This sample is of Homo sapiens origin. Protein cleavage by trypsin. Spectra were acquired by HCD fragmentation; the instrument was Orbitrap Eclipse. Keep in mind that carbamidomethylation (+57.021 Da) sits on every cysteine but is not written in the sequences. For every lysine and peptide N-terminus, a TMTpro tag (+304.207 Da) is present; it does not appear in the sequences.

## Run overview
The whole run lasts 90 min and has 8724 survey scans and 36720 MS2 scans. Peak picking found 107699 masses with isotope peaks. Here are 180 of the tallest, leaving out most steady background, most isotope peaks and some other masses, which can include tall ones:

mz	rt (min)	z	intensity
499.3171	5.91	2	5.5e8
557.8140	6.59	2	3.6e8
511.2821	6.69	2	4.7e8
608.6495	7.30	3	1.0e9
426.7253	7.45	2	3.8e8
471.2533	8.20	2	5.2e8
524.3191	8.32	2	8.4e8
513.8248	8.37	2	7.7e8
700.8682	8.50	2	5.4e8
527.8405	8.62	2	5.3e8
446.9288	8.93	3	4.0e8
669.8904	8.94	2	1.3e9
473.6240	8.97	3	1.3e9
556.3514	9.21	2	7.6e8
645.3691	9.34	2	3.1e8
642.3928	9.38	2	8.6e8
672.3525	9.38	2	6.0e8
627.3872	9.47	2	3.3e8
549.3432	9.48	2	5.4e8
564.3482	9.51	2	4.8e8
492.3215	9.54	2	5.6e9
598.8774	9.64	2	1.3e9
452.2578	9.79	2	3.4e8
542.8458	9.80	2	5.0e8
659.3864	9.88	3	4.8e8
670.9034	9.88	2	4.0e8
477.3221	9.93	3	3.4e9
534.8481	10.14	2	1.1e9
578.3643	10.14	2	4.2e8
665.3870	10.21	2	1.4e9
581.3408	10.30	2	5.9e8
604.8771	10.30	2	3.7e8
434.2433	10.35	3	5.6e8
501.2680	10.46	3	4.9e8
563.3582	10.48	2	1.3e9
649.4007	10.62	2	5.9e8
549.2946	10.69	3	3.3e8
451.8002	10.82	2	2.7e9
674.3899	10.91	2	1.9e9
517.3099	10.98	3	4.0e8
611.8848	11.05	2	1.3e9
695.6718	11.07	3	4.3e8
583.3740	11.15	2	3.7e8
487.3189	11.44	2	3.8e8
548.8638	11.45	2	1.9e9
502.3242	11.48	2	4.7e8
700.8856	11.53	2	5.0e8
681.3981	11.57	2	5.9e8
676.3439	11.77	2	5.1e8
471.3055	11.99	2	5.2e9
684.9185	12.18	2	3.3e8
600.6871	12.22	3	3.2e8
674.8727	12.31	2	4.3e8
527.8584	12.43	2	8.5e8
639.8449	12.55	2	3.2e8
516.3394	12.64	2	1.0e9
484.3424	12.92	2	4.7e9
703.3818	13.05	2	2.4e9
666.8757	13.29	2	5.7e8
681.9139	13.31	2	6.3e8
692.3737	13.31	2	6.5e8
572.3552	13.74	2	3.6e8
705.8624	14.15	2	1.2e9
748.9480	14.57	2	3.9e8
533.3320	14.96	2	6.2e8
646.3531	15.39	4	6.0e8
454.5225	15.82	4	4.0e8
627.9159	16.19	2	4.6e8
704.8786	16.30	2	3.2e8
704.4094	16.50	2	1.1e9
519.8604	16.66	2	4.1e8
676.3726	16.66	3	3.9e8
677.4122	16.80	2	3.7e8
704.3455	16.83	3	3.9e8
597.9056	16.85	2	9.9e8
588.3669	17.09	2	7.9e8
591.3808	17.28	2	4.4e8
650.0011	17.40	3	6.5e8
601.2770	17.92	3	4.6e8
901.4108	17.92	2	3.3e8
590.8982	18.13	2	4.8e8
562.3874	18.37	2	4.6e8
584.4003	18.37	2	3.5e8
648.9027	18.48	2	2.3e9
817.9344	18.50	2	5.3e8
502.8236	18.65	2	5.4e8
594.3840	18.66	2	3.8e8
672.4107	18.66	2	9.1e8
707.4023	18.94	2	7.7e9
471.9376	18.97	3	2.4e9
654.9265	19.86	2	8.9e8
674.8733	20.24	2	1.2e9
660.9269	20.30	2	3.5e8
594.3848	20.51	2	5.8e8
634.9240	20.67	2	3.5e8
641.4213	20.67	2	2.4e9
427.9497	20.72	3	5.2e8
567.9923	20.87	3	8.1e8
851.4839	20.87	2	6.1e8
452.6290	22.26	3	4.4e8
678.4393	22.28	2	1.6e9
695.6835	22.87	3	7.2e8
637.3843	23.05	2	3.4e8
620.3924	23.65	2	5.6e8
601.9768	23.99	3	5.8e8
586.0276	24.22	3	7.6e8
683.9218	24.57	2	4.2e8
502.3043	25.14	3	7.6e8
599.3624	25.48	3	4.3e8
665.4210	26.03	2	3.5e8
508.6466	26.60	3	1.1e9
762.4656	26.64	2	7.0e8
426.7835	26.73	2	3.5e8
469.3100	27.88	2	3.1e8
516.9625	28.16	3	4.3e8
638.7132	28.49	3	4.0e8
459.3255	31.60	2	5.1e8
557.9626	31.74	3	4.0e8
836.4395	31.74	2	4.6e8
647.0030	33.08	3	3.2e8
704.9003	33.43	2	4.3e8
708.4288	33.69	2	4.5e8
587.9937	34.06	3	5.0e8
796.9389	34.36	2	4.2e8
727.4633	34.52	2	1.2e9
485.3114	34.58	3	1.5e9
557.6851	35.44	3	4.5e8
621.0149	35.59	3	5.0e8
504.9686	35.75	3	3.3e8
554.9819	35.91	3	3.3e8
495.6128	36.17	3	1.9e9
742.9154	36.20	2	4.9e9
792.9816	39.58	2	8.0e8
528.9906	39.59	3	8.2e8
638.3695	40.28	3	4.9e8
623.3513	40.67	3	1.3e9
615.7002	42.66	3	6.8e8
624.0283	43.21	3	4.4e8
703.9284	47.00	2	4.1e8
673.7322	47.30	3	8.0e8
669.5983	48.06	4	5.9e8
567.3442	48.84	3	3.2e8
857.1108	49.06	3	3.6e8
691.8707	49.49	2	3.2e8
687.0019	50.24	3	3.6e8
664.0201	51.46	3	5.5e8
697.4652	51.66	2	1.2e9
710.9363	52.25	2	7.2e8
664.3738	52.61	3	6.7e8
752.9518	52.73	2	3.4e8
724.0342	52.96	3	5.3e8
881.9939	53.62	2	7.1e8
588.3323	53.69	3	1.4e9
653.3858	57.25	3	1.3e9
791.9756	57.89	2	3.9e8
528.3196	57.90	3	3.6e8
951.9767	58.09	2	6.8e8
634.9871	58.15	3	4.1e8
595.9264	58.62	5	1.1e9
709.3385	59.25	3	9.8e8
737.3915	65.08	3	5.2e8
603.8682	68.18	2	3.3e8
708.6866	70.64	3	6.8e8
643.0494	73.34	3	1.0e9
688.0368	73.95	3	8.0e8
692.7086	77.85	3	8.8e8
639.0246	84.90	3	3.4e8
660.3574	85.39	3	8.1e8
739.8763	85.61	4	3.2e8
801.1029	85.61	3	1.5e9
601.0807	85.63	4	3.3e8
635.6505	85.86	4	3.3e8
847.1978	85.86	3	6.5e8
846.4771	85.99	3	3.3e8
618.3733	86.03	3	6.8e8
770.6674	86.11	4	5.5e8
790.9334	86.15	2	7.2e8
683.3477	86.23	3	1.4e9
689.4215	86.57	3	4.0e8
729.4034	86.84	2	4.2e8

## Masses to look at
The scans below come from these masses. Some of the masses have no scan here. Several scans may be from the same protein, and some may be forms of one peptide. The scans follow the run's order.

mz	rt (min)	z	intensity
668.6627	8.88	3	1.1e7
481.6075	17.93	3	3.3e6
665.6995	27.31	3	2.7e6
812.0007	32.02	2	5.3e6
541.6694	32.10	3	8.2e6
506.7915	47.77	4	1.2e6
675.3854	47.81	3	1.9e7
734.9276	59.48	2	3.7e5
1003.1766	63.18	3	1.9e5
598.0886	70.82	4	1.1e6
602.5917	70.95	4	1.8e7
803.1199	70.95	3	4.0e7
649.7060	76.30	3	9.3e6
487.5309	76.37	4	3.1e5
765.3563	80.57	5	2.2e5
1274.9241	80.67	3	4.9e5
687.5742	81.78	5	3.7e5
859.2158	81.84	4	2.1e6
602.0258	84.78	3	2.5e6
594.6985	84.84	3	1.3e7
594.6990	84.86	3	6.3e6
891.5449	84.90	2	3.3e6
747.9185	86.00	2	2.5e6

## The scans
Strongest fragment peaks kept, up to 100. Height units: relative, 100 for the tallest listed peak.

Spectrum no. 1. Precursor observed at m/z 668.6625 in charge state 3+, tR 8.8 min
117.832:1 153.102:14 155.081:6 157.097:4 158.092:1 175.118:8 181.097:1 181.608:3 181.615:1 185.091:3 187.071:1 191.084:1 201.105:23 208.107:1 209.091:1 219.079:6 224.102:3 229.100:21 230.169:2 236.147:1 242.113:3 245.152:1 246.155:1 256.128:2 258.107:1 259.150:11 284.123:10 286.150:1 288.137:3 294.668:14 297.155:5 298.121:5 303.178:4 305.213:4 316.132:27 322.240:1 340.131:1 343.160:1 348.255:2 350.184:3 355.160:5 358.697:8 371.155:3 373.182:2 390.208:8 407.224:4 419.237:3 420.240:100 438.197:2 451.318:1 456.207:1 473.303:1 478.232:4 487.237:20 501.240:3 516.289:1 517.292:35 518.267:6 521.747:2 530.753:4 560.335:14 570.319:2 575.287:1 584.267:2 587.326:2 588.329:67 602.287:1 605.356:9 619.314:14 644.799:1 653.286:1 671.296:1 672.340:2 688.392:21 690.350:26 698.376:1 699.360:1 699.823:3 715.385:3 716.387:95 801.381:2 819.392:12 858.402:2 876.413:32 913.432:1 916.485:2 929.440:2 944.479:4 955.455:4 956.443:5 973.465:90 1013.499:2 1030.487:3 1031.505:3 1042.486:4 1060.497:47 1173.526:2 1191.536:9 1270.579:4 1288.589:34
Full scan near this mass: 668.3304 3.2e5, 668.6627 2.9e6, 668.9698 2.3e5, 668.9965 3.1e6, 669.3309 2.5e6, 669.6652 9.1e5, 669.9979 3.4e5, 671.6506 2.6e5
Best hit: DPAQPMSPGEATQSGAR [very strong]
What each peak is: 175.118 -> y1, 246.155 -> y2, 303.178 -> y3, 390.208 -> y4, 518.267 -> y5, 619.314 -> y6, 690.350 -> y7, 819.392 -> y8, 876.413 -> y9, 973.465 -> y10, 487.237 -> y10^2, 1060.497 -> y11, 530.753 -> y11^2, 1191.536 -> y12, 1288.589 -> y13, 644.799 -> y13^2, 420.240 -> b1, 517.292 -> b2, 588.329 -> b3, 716.387 -> b4, 944.479 -> b6, 1031.505 -> b7, 158.092 -> y1-17, 286.150 -> y3-17, 373.182 -> y4-17, 501.240 -> y5-17, 602.287 -> y6-17, 672.340 -> y7-18, 801.381 -> y8-18, 858.402 -> y9-18, 955.455 -> y10-18, 956.443 -> y10-17, 478.232 -> y10-18^2, 1042.486 -> y11-18, 521.747 -> y11-18^2, 1173.526 -> y12-18, 1270.579 -> y13-18, 699.823 -> y14-18^2, 570.319 -> b3-18, 698.376 -> b4-18, 699.360 -> b4-17, 1013.499 -> b7-18, 560.335 -> a3, 688.392 -> a4, 916.485 -> a6, 155.081 -> int PG, 157.097 -> int SP-28, 185.091 -> int SP, 187.071 -> int GE, 191.084 -> int MS-28, 201.105 -> int PM-28, 219.079 -> int MS, 224.102 -> int SPG-18, 229.100 -> int PM, 242.113 -> int SPG, 258.107 -> int GEA, 284.123 -> int PGE, 297.155 -> int PAQ, 298.121 -> int PMS-18, 316.132 -> int PMS, 355.160 -> int PGEA, 371.155 -> int SPGE, 456.207 -> int PGEAT, 584.267 -> int PGEATQ, 305.213 -> tag ion

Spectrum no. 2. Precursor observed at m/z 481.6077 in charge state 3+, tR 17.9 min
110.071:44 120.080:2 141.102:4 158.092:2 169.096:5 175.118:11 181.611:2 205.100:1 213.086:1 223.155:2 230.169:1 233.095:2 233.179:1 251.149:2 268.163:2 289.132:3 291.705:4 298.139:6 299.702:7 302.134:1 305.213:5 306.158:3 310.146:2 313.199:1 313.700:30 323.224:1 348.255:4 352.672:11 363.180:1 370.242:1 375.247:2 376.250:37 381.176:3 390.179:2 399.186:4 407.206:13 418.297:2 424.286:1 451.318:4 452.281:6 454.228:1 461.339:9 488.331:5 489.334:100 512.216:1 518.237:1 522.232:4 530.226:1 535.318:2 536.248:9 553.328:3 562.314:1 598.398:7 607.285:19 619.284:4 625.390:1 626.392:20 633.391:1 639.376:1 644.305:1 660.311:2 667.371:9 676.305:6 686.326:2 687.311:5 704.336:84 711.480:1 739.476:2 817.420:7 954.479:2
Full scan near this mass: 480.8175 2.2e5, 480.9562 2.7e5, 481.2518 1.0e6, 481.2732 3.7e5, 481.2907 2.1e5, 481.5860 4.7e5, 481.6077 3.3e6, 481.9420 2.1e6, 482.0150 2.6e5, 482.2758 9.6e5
Best hit: AIHLPAETMR [very strong]
What each peak is: 175.118 -> y1, 306.158 -> y2, 407.206 -> y3, 536.248 -> y4, 607.285 -> y5, 704.336 -> y6, 352.672 -> y6^2, 817.420 -> y7, 954.479 -> y8, 376.250 -> b1, 489.334 -> b2, 626.392 -> b3, 313.700 -> b3^2, 739.476 -> b4, 370.242 -> b4^2, 158.092 -> y1-17, 289.132 -> y2-17, 390.179 -> y3-17, 518.237 -> y4-18, 686.326 -> y6-18, 687.311 -> y6-17, 348.255 -> a1, 461.339 -> a2, 598.398 -> a3, 711.480 -> a4, 141.102 -> int PA-28, 169.096 -> int PA, 205.100 -> int TM-28, 223.155 -> int IH-28, 233.095 -> int TM, 251.149 -> int IH, 298.139 -> int PAE, 302.134 -> int AET, 399.186 -> int PAET, 530.226 -> int PAETM, 110.071 -> Imm-H, 305.213 -> tag ion

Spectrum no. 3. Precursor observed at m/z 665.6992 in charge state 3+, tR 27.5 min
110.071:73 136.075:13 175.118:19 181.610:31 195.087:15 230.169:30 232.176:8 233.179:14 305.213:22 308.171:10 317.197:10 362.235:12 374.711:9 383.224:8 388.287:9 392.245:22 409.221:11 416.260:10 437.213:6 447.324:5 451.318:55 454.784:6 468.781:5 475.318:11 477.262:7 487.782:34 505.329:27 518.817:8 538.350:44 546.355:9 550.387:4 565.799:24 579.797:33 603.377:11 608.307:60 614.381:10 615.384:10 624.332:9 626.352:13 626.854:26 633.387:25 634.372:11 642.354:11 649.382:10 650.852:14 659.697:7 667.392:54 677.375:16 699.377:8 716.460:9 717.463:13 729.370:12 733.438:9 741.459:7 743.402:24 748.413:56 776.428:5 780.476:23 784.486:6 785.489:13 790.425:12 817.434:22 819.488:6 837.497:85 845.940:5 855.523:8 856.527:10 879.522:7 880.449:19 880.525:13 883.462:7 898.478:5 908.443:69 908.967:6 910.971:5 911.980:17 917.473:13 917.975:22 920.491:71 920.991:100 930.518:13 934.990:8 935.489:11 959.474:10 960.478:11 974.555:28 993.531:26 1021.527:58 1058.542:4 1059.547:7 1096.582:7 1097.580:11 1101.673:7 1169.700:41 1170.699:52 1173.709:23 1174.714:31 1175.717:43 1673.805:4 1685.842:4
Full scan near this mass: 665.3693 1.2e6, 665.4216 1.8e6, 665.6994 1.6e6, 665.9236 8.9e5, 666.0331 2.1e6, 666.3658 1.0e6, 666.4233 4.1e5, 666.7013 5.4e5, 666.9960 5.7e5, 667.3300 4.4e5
Best hit: SLQDCLHGIESK [very strong]
What each peak is: 451.318 -> y1, 538.350 -> y2, 667.392 -> y3, 780.476 -> y4, 837.497 -> y5, 974.555 -> y6, 487.782 -> y6^2, 392.245 -> b1, 505.329 -> b2, 633.387 -> b3, 748.413 -> b4, 908.443 -> b5, 1021.527 -> b6, 579.797 -> b7^2, 608.307 -> b8^2, 729.370 -> b10^2, 649.382 -> y3-18, 819.488 -> y5-18, 880.449 -> a5, 993.531 -> a6, 659.697 -> p-18^3, 195.087 -> int HG, 308.171 -> int LHG, 437.213 -> int HGIE, 110.071 -> Imm-H, 305.213 -> tag ion

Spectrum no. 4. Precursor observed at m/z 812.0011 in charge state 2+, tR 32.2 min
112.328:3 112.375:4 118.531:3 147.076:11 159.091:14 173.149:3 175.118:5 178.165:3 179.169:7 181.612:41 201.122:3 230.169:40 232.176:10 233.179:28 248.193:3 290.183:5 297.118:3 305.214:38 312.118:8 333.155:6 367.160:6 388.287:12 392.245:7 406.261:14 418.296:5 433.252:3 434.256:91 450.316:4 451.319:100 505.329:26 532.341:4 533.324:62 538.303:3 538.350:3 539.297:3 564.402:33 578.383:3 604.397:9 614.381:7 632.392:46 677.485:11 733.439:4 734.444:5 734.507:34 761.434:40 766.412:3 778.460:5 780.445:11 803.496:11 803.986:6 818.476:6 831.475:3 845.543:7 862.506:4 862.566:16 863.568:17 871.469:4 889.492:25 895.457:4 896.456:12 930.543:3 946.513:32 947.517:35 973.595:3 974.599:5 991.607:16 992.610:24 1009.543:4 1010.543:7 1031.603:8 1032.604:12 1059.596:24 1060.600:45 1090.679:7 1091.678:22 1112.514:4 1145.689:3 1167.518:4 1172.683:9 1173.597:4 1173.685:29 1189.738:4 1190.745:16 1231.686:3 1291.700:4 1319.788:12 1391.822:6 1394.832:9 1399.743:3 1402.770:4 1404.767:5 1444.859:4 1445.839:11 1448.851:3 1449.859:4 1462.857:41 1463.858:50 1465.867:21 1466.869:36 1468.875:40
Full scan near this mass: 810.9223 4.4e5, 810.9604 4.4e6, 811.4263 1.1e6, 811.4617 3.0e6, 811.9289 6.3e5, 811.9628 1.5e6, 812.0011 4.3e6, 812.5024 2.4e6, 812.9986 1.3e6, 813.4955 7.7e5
Best hit: EVVEQGLLK [very strong]
What each peak is: 451.319 -> y1, 564.402 -> y2, 677.485 -> y3, 734.507 -> y4, 862.566 -> y5, 991.607 -> y6, 1090.679 -> y7, 1189.738 -> y8, 434.256 -> b1, 533.324 -> b2, 632.392 -> b3, 761.434 -> b4, 889.492 -> b5, 946.513 -> b6, 1059.596 -> b7, 1172.683 -> b8, 845.543 -> y5-17, 973.595 -> y6-18, 614.381 -> b3-18, 406.261 -> a1, 505.329 -> a2, 604.397 -> a3, 733.439 -> a4, 1031.603 -> a7, 305.214 -> tag ion, 863.568 -> y5 isotope, 947.517 -> b6 isotope

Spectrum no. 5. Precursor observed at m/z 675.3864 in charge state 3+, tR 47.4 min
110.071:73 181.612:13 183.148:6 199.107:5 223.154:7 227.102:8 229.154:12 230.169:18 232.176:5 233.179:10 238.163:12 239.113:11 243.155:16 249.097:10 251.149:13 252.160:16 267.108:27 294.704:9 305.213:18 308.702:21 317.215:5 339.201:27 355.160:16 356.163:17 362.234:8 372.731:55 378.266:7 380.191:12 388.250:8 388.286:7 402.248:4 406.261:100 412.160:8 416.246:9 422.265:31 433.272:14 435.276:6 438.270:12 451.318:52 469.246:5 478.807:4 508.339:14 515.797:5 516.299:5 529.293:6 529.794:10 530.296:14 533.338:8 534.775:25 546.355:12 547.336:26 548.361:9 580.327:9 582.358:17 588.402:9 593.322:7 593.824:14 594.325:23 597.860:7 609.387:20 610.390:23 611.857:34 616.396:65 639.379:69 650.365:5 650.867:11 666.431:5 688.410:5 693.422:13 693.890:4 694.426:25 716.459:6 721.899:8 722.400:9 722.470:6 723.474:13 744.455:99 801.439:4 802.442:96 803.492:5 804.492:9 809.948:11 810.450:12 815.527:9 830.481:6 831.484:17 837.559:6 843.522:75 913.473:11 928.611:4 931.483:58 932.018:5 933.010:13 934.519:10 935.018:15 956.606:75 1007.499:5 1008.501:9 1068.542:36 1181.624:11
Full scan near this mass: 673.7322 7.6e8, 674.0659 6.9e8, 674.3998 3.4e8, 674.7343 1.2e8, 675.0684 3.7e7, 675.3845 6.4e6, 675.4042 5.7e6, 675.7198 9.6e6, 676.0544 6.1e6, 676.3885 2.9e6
Best hit: TPIQVLHEYGMK [very strong]
What each peak is: 451.318 -> y1, 582.358 -> y2, 639.379 -> y3, 802.442 -> y4, 931.483 -> y5, 1068.542 -> y6, 534.775 -> y6^2, 1181.624 -> y7, 809.948 -> y11^2, 406.261 -> b1, 616.396 -> b3, 744.455 -> b4, 843.522 -> b5, 956.606 -> b6, 547.336 -> b7^2, 611.857 -> b8^2, 721.899 -> b10^2, 913.473 -> y5-18, 801.439 -> y11-17^2, 378.266 -> a1, 588.402 -> a3, 716.459 -> a4, 815.527 -> a5, 928.611 -> a6, 223.154 -> int LH-28, 239.113 -> int HE-28, 249.097 -> int HE-18, 251.149 -> int LH, 267.108 -> int HE, 339.201 -> int PIQ, 380.191 -> int LHE, 438.270 -> int PIQV, 688.410 -> int PIQVLH, 110.071 -> Imm-H, 305.213 -> tag ion, 722.400 -> b10^2 isotope, 810.450 -> y11^2 isotope

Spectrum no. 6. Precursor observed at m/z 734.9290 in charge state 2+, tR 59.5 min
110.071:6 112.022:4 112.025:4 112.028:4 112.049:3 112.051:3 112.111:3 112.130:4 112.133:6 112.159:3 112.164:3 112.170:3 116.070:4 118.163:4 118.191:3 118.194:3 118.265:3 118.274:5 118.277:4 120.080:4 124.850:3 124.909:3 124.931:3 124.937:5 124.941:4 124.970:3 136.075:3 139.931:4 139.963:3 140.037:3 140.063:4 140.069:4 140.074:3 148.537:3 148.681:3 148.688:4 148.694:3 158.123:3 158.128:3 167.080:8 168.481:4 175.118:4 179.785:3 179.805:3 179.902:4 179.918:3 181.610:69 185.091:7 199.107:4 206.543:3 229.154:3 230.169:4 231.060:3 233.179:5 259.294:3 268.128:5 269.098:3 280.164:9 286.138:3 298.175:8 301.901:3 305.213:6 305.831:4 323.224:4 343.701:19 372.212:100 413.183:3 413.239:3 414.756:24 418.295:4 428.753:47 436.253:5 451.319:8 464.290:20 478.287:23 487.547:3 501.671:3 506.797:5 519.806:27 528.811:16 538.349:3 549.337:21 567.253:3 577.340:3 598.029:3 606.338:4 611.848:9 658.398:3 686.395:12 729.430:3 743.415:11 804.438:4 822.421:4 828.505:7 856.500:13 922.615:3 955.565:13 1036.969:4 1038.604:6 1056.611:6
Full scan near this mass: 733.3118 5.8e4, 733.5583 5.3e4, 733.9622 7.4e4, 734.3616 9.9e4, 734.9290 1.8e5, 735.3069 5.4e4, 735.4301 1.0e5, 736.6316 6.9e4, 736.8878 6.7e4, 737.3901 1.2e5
Best hit: MLHGLVTPSLP [very strong]
What each peak is: 116.070 -> y1, 229.154 -> y2, 413.239 -> y4, 436.253 -> b1, 549.337 -> b2, 686.395 -> b3, 743.415 -> b4, 856.500 -> b5, 428.753 -> b5^2, 955.565 -> b6, 478.287 -> b6^2, 1056.611 -> b7, 528.811 -> b7^2, 577.340 -> b8^2, 298.175 -> y3-18, 1038.604 -> b7-18, 519.806 -> b7-18^2, 611.848 -> b9-18^2, 658.398 -> a3, 828.505 -> a5, 268.128 -> int TPS-18, 286.138 -> int TPS, 110.071 -> Imm-H, 305.213 -> tag ion

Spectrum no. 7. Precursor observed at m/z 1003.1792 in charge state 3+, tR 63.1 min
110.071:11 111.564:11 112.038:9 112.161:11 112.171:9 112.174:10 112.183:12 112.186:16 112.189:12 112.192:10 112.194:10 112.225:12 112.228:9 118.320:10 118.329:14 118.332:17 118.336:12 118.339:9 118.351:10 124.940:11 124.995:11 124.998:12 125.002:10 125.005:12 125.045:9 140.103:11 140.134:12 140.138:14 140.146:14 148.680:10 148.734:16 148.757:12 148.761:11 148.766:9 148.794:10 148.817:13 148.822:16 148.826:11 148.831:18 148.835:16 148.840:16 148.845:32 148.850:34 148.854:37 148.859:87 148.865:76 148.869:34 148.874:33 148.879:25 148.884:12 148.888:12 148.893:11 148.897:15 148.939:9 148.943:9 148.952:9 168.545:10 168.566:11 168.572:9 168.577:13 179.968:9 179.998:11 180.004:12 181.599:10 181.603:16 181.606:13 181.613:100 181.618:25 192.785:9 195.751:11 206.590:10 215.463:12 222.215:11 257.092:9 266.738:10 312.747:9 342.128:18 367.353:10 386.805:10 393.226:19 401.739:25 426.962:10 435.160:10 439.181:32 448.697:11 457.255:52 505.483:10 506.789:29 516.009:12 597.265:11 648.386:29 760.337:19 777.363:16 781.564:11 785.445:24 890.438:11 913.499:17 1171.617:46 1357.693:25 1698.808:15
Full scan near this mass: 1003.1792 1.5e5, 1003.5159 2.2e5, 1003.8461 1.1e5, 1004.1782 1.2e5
Best hit: LTEHQVAEPPEDWPALIW[Dioxidation]QQQR [very weak]
What each peak is: 777.363 -> y5, 890.438 -> y6, 1171.617 -> y9, 1357.693 -> y10, 1698.808 -> y13, 648.386 -> b3, 785.445 -> b4, 393.226 -> b4^2, 913.499 -> b5, 457.255 -> b5^2, 506.789 -> b6^2, 760.337 -> y5-17, 110.071 -> Imm-H

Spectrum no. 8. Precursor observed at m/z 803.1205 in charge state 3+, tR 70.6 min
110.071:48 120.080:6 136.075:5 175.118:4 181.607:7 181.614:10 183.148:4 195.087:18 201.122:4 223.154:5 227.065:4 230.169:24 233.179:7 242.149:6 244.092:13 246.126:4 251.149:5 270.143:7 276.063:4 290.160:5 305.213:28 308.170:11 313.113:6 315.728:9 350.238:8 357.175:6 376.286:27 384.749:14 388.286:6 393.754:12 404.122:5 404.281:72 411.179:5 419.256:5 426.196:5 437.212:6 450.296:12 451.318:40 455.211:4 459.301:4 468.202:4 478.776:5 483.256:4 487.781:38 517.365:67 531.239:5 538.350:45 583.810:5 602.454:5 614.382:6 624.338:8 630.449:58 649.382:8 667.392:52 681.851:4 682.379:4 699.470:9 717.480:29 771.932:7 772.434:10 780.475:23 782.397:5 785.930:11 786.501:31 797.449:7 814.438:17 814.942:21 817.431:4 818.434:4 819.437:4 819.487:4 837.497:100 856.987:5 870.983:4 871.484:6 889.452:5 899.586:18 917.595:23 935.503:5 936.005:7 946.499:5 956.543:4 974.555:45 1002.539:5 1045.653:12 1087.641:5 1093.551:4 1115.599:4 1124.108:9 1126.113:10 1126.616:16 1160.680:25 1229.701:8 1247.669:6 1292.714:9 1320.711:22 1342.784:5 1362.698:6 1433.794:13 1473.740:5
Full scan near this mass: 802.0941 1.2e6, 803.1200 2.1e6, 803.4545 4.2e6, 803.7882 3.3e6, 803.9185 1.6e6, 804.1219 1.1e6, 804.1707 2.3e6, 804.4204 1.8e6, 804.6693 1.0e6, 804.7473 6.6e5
Relative to scan 3, the neutral mass is about 412.26 Da heavier. Recurring here: that scan's y1, y2, y3, y4, y5, y6 and y6^2. Moved by the same mass: that scan's b2 to 917.595 (b6 here), b3 to 1045.653 (b7 here), b4 to 1160.680 (b8 here), b5 to 1320.711 (b9 here), b6 to 1433.794 (b10 here).
Best hit: VLISSLQDCLHGIESK [very strong]
What each peak is: 451.318 -> y1, 538.350 -> y2, 667.392 -> y3, 780.475 -> y4, 837.497 -> y5, 419.256 -> y5^2, 974.555 -> y6, 487.781 -> y6^2, 1087.641 -> y7, 1247.669 -> y8, 624.338 -> y8^2, 1362.698 -> y9, 681.851 -> y9^2, 889.452 -> y13^2, 1002.539 -> y15^2, 404.281 -> b1, 517.365 -> b2, 630.449 -> b3, 717.480 -> b4, 917.595 -> b6, 1045.653 -> b7, 1160.680 -> b8, 1320.711 -> b9, 1433.794 -> b10, 785.930 -> b11^2, 814.438 -> b12^2, 870.983 -> b13^2, 935.503 -> b14^2, 649.382 -> y3-18, 819.487 -> y5-18, 956.543 -> y6-18, 478.776 -> y6-18^2, 699.470 -> b4-18, 786.501 -> b5-18, 899.586 -> b6-18, 376.286 -> a1, 602.454 -> a3, 1292.714 -> a9, 797.449 -> p-17^3, 195.087 -> int HG, 201.122 -> int IS, 223.154 -> int LH-28, 242.149 -> int LQ, 244.092 -> int QD, 251.149 -> int LH, 276.063 -> int DC, 308.170 -> int LHG, 357.175 -> int LQD, 404.122 -> int QDC, 411.179 -> int CLH, 437.212 -> int HGIE, 468.202 -> int CLHG, 110.071 -> Imm-H, 305.213 -> tag ion, 814.942 -> b12^2 isotope, 871.484 -> b13^2 isotope, 936.005 -> b14^2 isotope

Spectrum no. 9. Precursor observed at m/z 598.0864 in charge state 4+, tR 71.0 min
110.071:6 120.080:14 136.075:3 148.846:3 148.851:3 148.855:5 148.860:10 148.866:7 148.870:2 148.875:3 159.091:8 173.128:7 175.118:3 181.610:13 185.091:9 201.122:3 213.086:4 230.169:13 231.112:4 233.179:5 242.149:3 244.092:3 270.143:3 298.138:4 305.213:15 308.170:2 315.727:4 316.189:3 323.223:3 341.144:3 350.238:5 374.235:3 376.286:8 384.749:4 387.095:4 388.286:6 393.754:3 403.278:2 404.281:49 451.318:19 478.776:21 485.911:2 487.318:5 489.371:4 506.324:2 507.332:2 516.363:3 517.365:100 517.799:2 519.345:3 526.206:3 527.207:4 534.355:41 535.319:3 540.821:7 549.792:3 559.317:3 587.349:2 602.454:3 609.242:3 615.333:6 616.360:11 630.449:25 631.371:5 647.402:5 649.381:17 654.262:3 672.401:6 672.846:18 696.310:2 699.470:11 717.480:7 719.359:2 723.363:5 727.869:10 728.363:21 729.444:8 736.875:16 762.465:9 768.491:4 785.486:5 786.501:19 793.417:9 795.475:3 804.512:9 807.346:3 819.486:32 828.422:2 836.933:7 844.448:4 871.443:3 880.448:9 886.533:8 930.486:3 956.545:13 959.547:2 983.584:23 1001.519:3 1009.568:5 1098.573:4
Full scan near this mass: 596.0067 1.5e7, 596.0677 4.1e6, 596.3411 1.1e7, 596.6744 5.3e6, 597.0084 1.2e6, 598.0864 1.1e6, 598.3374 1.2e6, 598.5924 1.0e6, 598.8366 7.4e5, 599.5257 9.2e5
Compared with scan 8, the neutral mass is about 18.02 Da lighter. The peaks in common include that scan's b1, b2, b3, b4 and y1. Shifted by that mass, divided by the ion's charge: scan 8's y3 to 649.381, y4 to 762.465, y5 to 819.486, y6 to 956.545, y6^2 to 478.776.
Best hit: VLISSLQDCLHGIES[Dehydrated]K [weak]; else VLISSLQDCLHGIE[Dehydrated]SK [very weak]
Same sequence; the site is what is uncertain.
What each peak is, taking the likeliest candidate: 451.318 -> y1, 649.381 -> y3, 762.465 -> y4, 819.486 -> y5, 956.545 -> y6, 478.776 -> y6^2, 535.319 -> y7^2, 615.333 -> y8^2, 672.846 -> y9^2, 736.875 -> y10^2, 793.417 -> y11^2, 836.933 -> y12^2, 880.448 -> y13^2, 404.281 -> b1, 517.365 -> b2, 630.449 -> b3, 717.480 -> b4, 804.512 -> b5, 631.371 -> y3-18, 316.189 -> y3-18^2, 727.869 -> y10-18^2, 728.363 -> y10-17^2, 828.422 -> y12-17^2, 871.443 -> y13-18^2, 699.470 -> b4-18, 786.501 -> b5-18, 376.286 -> a1, 489.371 -> a2, 602.454 -> a3, 173.128 -> int IS-28, 201.122 -> int IS, 242.149 -> int LQ, 244.092 -> int QD, 308.170 -> int LHG, 526.206 -> int DCLH, 110.071 -> Imm-H, 305.213 -> tag ion

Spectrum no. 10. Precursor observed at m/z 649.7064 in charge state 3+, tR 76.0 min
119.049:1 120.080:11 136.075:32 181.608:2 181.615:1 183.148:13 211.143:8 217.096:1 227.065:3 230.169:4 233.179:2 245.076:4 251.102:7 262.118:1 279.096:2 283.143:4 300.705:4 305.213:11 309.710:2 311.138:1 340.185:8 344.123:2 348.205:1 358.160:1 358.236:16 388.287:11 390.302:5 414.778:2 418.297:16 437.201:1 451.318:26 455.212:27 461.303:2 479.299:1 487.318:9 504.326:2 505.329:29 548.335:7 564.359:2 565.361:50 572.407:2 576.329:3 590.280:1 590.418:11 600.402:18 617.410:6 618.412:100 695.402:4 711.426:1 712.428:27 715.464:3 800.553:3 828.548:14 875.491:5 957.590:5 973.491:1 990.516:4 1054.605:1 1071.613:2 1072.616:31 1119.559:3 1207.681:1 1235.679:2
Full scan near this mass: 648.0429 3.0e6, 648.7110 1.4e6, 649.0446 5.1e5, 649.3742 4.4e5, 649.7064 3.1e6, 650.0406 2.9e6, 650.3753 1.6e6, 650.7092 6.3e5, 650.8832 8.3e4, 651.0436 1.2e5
Best hit: ISLPIEDYFNK [very strong]
What each peak is: 451.318 -> y1, 565.361 -> y2, 712.428 -> y3, 875.491 -> y4, 990.516 -> y5, 1119.559 -> y6, 418.297 -> b1, 505.329 -> b2, 618.412 -> b3, 715.464 -> b4, 828.548 -> b5, 957.590 -> b6, 1072.616 -> b7, 1235.679 -> b8, 548.335 -> y2-17, 695.402 -> y3-17, 348.205 -> y3-17^2, 973.491 -> y5-17, 487.318 -> b2-18, 600.402 -> b3-18, 1054.605 -> b7-18, 390.302 -> a1, 590.418 -> a3, 800.553 -> a5, 1207.681 -> a8, 183.148 -> int LP-28, 211.143 -> int LP, 227.065 -> int ED-18, 245.076 -> int ED, 251.102 -> int DY-28, 262.118 -> int FN, 279.096 -> int DY, 283.143 -> int YF-28, 311.138 -> int YF, 340.185 -> int PIE, 358.160 -> int IED, 455.212 -> int PIED, 120.080 -> Imm-F, 136.075 -> Imm-Y, 305.213 -> tag ion

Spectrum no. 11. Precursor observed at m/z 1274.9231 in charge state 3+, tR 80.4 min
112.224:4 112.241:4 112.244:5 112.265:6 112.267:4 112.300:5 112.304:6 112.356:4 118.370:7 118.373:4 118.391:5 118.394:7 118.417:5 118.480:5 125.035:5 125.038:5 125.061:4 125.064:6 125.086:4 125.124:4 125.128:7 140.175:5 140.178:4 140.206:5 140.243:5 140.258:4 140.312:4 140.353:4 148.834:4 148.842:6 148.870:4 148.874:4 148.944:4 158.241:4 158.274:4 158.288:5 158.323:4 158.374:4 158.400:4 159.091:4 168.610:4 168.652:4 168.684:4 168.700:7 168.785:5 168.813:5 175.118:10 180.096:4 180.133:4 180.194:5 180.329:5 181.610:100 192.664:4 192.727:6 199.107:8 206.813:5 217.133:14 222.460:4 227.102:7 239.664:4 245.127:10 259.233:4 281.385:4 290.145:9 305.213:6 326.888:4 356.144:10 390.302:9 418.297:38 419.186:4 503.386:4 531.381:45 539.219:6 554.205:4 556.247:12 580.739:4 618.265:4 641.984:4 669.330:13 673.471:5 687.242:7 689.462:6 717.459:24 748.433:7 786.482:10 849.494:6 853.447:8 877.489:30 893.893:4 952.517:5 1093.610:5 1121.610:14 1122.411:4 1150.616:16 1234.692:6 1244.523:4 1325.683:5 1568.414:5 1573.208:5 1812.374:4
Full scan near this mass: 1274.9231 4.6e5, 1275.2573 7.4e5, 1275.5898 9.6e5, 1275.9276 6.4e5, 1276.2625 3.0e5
Best hit: IIWCPFIPEESEDCCEESSPTVALLHEDR [very strong]
What each peak is: 175.118 -> y1, 290.145 -> y2, 419.186 -> y3, 556.247 -> y4, 669.330 -> y5, 853.447 -> y7, 952.517 -> y8, 1150.616 -> y10, 418.297 -> b1, 531.381 -> b2, 717.459 -> b3, 877.489 -> b4, 1121.610 -> b6, 1234.692 -> b7, 539.219 -> y4-17, 390.302 -> a1, 503.386 -> a2, 689.462 -> a3, 849.494 -> a4, 1093.610 -> a6, 356.144 -> int PEE, 687.242 -> int PEESED, 159.091 -> Imm-W, 305.213 -> tag ion

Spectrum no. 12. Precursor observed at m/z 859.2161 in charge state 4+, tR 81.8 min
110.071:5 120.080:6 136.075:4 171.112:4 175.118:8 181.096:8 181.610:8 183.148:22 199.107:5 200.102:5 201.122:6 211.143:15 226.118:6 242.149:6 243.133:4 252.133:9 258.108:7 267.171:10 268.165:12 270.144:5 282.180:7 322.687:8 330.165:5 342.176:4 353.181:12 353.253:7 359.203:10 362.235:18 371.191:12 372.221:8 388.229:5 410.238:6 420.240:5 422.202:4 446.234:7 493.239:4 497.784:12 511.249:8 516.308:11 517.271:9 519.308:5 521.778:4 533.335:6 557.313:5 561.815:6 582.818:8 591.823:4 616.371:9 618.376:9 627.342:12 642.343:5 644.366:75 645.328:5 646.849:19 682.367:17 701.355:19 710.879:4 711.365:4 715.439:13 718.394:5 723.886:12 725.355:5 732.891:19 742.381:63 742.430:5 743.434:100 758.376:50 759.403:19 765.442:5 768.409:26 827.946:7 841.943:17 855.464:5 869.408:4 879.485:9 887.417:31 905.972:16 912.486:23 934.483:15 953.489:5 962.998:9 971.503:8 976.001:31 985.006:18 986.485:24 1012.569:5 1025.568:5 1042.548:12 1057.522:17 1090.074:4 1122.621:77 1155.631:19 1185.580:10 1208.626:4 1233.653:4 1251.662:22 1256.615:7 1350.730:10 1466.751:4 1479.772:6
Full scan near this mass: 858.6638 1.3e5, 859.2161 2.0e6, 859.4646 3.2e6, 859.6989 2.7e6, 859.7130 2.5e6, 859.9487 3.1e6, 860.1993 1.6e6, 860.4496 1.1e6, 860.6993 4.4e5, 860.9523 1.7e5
Best hit: GPGQVPTATSALSLELQEVEPLGLPQASPSR [very strong]
What each peak is: 175.118 -> y1, 359.203 -> y3, 446.234 -> y4, 517.271 -> y5, 645.328 -> y6, 742.381 -> y7, 855.464 -> y8, 912.486 -> y9, 1025.568 -> y10, 1122.621 -> y11, 561.815 -> y11^2, 1251.662 -> y12, 1350.730 -> y13, 1479.772 -> y14, 362.235 -> b1, 516.308 -> b3, 644.366 -> b4, 743.434 -> b5, 1012.569 -> b8, 342.176 -> y3-17, 725.355 -> y7-17, 1233.653 -> y12-18, 627.342 -> b4-17, 616.371 -> a4, 715.439 -> a5, 252.133 -> int PTA-18, 268.165 -> int PLG, 270.144 -> int PTA, 330.165 -> int SLE, 353.181 -> int ELQ-18, 371.191 -> int ELQ, 410.238 -> int LPQA
Likely interfering peptide: DVVFNYLHATAFQGTPLAQAVEGPSENVR/4 at m/z 859.45, with 388.229 -> y3, 519.308 -> b2, 618.376 -> b3, 701.355 -> y6, 758.376 -> y7, 765.442 -> b4, 879.485 -> b5, 887.417 -> y8, 986.485 -> y9, 1042.548 -> b6, 1057.522 -> y10, 1155.631 -> b7, 1185.580 -> y11, 1256.615 -> y12, 1466.751 -> y14

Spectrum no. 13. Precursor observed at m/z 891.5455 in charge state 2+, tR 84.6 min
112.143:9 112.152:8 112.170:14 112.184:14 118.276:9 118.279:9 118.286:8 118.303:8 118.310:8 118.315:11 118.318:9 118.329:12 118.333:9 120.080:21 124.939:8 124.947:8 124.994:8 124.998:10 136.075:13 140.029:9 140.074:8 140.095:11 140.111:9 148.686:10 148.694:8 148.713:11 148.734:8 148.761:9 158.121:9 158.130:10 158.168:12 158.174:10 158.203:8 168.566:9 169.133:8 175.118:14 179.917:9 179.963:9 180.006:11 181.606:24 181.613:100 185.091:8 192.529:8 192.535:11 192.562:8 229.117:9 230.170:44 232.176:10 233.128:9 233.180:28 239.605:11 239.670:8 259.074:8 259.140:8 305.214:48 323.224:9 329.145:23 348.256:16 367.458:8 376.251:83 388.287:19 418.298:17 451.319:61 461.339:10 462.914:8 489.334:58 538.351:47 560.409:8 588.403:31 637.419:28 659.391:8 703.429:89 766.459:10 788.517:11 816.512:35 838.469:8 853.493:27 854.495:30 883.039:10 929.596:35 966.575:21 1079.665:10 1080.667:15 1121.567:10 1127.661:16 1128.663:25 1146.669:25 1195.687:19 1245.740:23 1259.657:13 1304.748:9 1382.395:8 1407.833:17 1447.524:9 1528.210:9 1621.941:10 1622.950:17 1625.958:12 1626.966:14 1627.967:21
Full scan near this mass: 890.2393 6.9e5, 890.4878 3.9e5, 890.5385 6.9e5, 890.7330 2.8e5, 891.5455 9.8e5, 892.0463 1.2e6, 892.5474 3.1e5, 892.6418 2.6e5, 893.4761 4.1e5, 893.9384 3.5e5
Best hit: ALVDILSEVSK [very strong]
What each peak is: 451.319 -> y1, 538.351 -> y2, 637.419 -> y3, 766.459 -> y4, 853.493 -> y5, 966.575 -> y6, 1079.665 -> y7, 376.251 -> b1, 489.334 -> b2, 588.403 -> b3, 703.429 -> b4, 816.512 -> b5, 929.596 -> b6, 1127.661 -> b8-18, 348.256 -> a1, 461.339 -> a2, 560.409 -> a3, 788.517 -> a5, 883.039 -> p-17^2, 305.214 -> tag ion

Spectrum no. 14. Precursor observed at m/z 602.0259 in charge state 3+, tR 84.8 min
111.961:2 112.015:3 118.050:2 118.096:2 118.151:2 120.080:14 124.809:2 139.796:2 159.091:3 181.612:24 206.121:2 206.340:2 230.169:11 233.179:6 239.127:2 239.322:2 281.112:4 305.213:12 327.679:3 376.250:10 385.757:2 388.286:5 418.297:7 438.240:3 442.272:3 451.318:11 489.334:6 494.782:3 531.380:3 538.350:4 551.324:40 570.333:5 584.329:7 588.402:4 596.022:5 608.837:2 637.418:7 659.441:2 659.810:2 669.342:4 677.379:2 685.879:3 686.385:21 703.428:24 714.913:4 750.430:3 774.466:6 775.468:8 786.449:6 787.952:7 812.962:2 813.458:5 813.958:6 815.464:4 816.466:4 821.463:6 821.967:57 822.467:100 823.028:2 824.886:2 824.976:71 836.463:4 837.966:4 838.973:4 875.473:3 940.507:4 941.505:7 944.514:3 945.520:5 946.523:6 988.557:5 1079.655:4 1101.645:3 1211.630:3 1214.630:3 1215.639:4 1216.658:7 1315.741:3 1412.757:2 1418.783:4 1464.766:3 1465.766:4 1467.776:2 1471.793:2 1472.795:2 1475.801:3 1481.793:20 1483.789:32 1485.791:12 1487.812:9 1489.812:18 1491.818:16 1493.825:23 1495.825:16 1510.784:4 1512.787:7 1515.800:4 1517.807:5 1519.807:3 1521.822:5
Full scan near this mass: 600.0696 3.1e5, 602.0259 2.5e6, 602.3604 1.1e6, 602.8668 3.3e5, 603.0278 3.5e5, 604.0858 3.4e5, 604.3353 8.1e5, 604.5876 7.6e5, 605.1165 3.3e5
Compared with scan 13, this peptide measures about 21.98 Da heavier. Shared peaks include that scan's b1, b2, b3, b4, y1, y2 and y3. Moved by the same mass: scan 13's y5 to 875.473, y6 to 988.557, y7 to 1101.645.
Best hit: ALVDILSEVSK + a sodium ion in place of a proton (+21.982 Da) (site open) [strong]
What each peak is: 451.318 -> y1, 538.350 -> y2, 637.418 -> y3, 875.473 -> y5, 438.240 -> y5^2, 988.557 -> y6, 494.782 -> y6^2, 1101.645 -> y7, 551.324 -> y7^2, 1216.658 -> y8, 608.837 -> y8^2, 1315.741 -> y9, 714.913 -> y10^2, 376.250 -> b1, 489.334 -> b2, 588.402 -> b3, 703.428 -> b4, 596.022 -> p-18^3, 305.213 -> tag ion

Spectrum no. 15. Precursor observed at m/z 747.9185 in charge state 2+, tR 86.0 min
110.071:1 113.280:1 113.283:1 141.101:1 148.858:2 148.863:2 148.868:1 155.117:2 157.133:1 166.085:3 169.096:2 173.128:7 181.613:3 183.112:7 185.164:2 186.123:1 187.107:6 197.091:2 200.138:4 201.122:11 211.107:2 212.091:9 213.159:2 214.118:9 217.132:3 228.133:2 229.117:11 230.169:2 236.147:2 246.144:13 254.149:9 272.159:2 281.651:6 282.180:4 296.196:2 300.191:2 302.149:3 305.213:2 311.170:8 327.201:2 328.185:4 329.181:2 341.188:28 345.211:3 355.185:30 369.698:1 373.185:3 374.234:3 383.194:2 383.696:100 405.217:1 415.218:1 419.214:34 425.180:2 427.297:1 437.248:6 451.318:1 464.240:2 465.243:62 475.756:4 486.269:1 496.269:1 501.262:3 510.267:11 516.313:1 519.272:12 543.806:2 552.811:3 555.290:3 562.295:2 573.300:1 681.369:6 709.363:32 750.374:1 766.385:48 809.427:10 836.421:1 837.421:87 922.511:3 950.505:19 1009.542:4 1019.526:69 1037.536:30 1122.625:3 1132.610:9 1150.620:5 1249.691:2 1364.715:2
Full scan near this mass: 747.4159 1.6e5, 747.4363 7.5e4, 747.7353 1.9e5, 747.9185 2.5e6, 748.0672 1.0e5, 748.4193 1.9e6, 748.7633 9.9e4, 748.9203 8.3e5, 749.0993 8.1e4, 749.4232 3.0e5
Best hit: CPFGALSIVNL [very strong]
What each peak is: 246.144 -> y2, 345.211 -> y3, 465.243 -> b1, 562.295 -> b2, 709.363 -> b3, 766.385 -> b4, 837.421 -> b5, 950.505 -> b6, 1037.536 -> b7, 1150.620 -> b8, 1249.691 -> b9, 228.133 -> y2-18, 229.117 -> y2-17, 327.201 -> y3-18, 328.185 -> y3-17, 1019.526 -> b7-18, 1132.610 -> b8-18, 437.248 -> a1, 681.369 -> a3, 809.427 -> a5, 922.511 -> a6, 1009.542 -> a7, 1122.625 -> a8, 173.128 -> int LS-28, 183.112 -> int LS-18, 185.164 -> int IV-28, 186.123 -> int VN-28, 201.122 -> int LS, 213.159 -> int IV, 214.118 -> int VN, 254.149 -> int ALS-18, 272.159 -> int ALS, 282.180 -> int SIV-18, 300.191 -> int SIV, 302.149 -> int PFG, 329.181 -> int GALS, 373.185 -> int PFGA, 486.269 -> int PFGAL, 573.300 -> int PFGALS, 305.213 -> tag ion

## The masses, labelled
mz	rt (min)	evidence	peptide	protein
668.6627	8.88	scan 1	DPAQPMSPGEATQSGAR	MYBBP1A
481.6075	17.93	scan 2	AIHLPAETMR	USP47
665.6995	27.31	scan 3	SLQDCLHGIESK	CPSF6
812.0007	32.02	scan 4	EVVEQGLLK	MYBBP1A
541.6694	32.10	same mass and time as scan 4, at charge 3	EVVEQGLLK	MYBBP1A
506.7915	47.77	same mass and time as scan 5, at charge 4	TPIQVLHEYGMK	PRKRA
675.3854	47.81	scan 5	TPIQVLHEYGMK	PRKRA
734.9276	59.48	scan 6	MLHGLVTPSLP	EDC4
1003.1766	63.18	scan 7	LTEHQVAEPPEDWPALIW[Dioxidation]QQQR (only a guess)	EDC4, if the peptide is right
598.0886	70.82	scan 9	VLISSLQDCLHGIES[Dehydrated]K (site uncertain)	CPSF6
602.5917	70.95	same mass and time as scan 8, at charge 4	VLISSLQDCLHGIESK	CPSF6
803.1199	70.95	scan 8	VLISSLQDCLHGIESK	CPSF6
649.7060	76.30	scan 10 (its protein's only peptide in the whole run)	ISLPIEDYFNK	ORC3 (rests on one peptide)
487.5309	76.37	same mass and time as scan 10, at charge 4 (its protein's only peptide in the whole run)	ISLPIEDYFNK	ORC3 (rests on one peptide)
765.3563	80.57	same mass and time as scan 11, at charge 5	IIWCPFIPEESEDCCEESSPTVALLHEDR	EDC4
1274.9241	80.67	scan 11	IIWCPFIPEESEDCCEESSPTVALLHEDR	EDC4
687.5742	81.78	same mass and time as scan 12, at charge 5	GPGQVPTATSALSLELQEVEPLGLPQASPSR	EDC4
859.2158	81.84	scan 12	GPGQVPTATSALSLELQEVEPLGLPQASPSR	EDC4
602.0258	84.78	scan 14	ALVDILSEVSK, carrying a sodium ion in place of a proton (+21.982 Da) at an undetermined site	MYBBP1A
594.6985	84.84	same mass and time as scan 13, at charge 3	ALVDILSEVSK	MYBBP1A
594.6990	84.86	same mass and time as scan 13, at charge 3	ALVDILSEVSK	MYBBP1A
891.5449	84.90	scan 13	ALVDILSEVSK	MYBBP1A
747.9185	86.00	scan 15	CPFGALSIVNL	ABCE1

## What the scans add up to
- Scans 1, 4, 13 and 14: 3 peptides of Myb-binding protein 1A (MYBBP1A, Q9BQG0). These scans cover residues 5-21, 180-190 and 287-295 of its 1328 residues.
- Scans 3, 8 and 9: 2 peptides of Cleavage and polyadenylation specificity factor subunit 6 (CPSF6, Q16630). These scans cover residues 468-483 of its 551 residues.
- Scans 6, 11 and 12: 3 peptides of Enhancer of mRNA-decapping protein 4 (EDC4, Q6P2E9). These scans cover residues 235-263, 696-726 and 1391-1401 of its 1401 residues. Scan 7 may belong here too.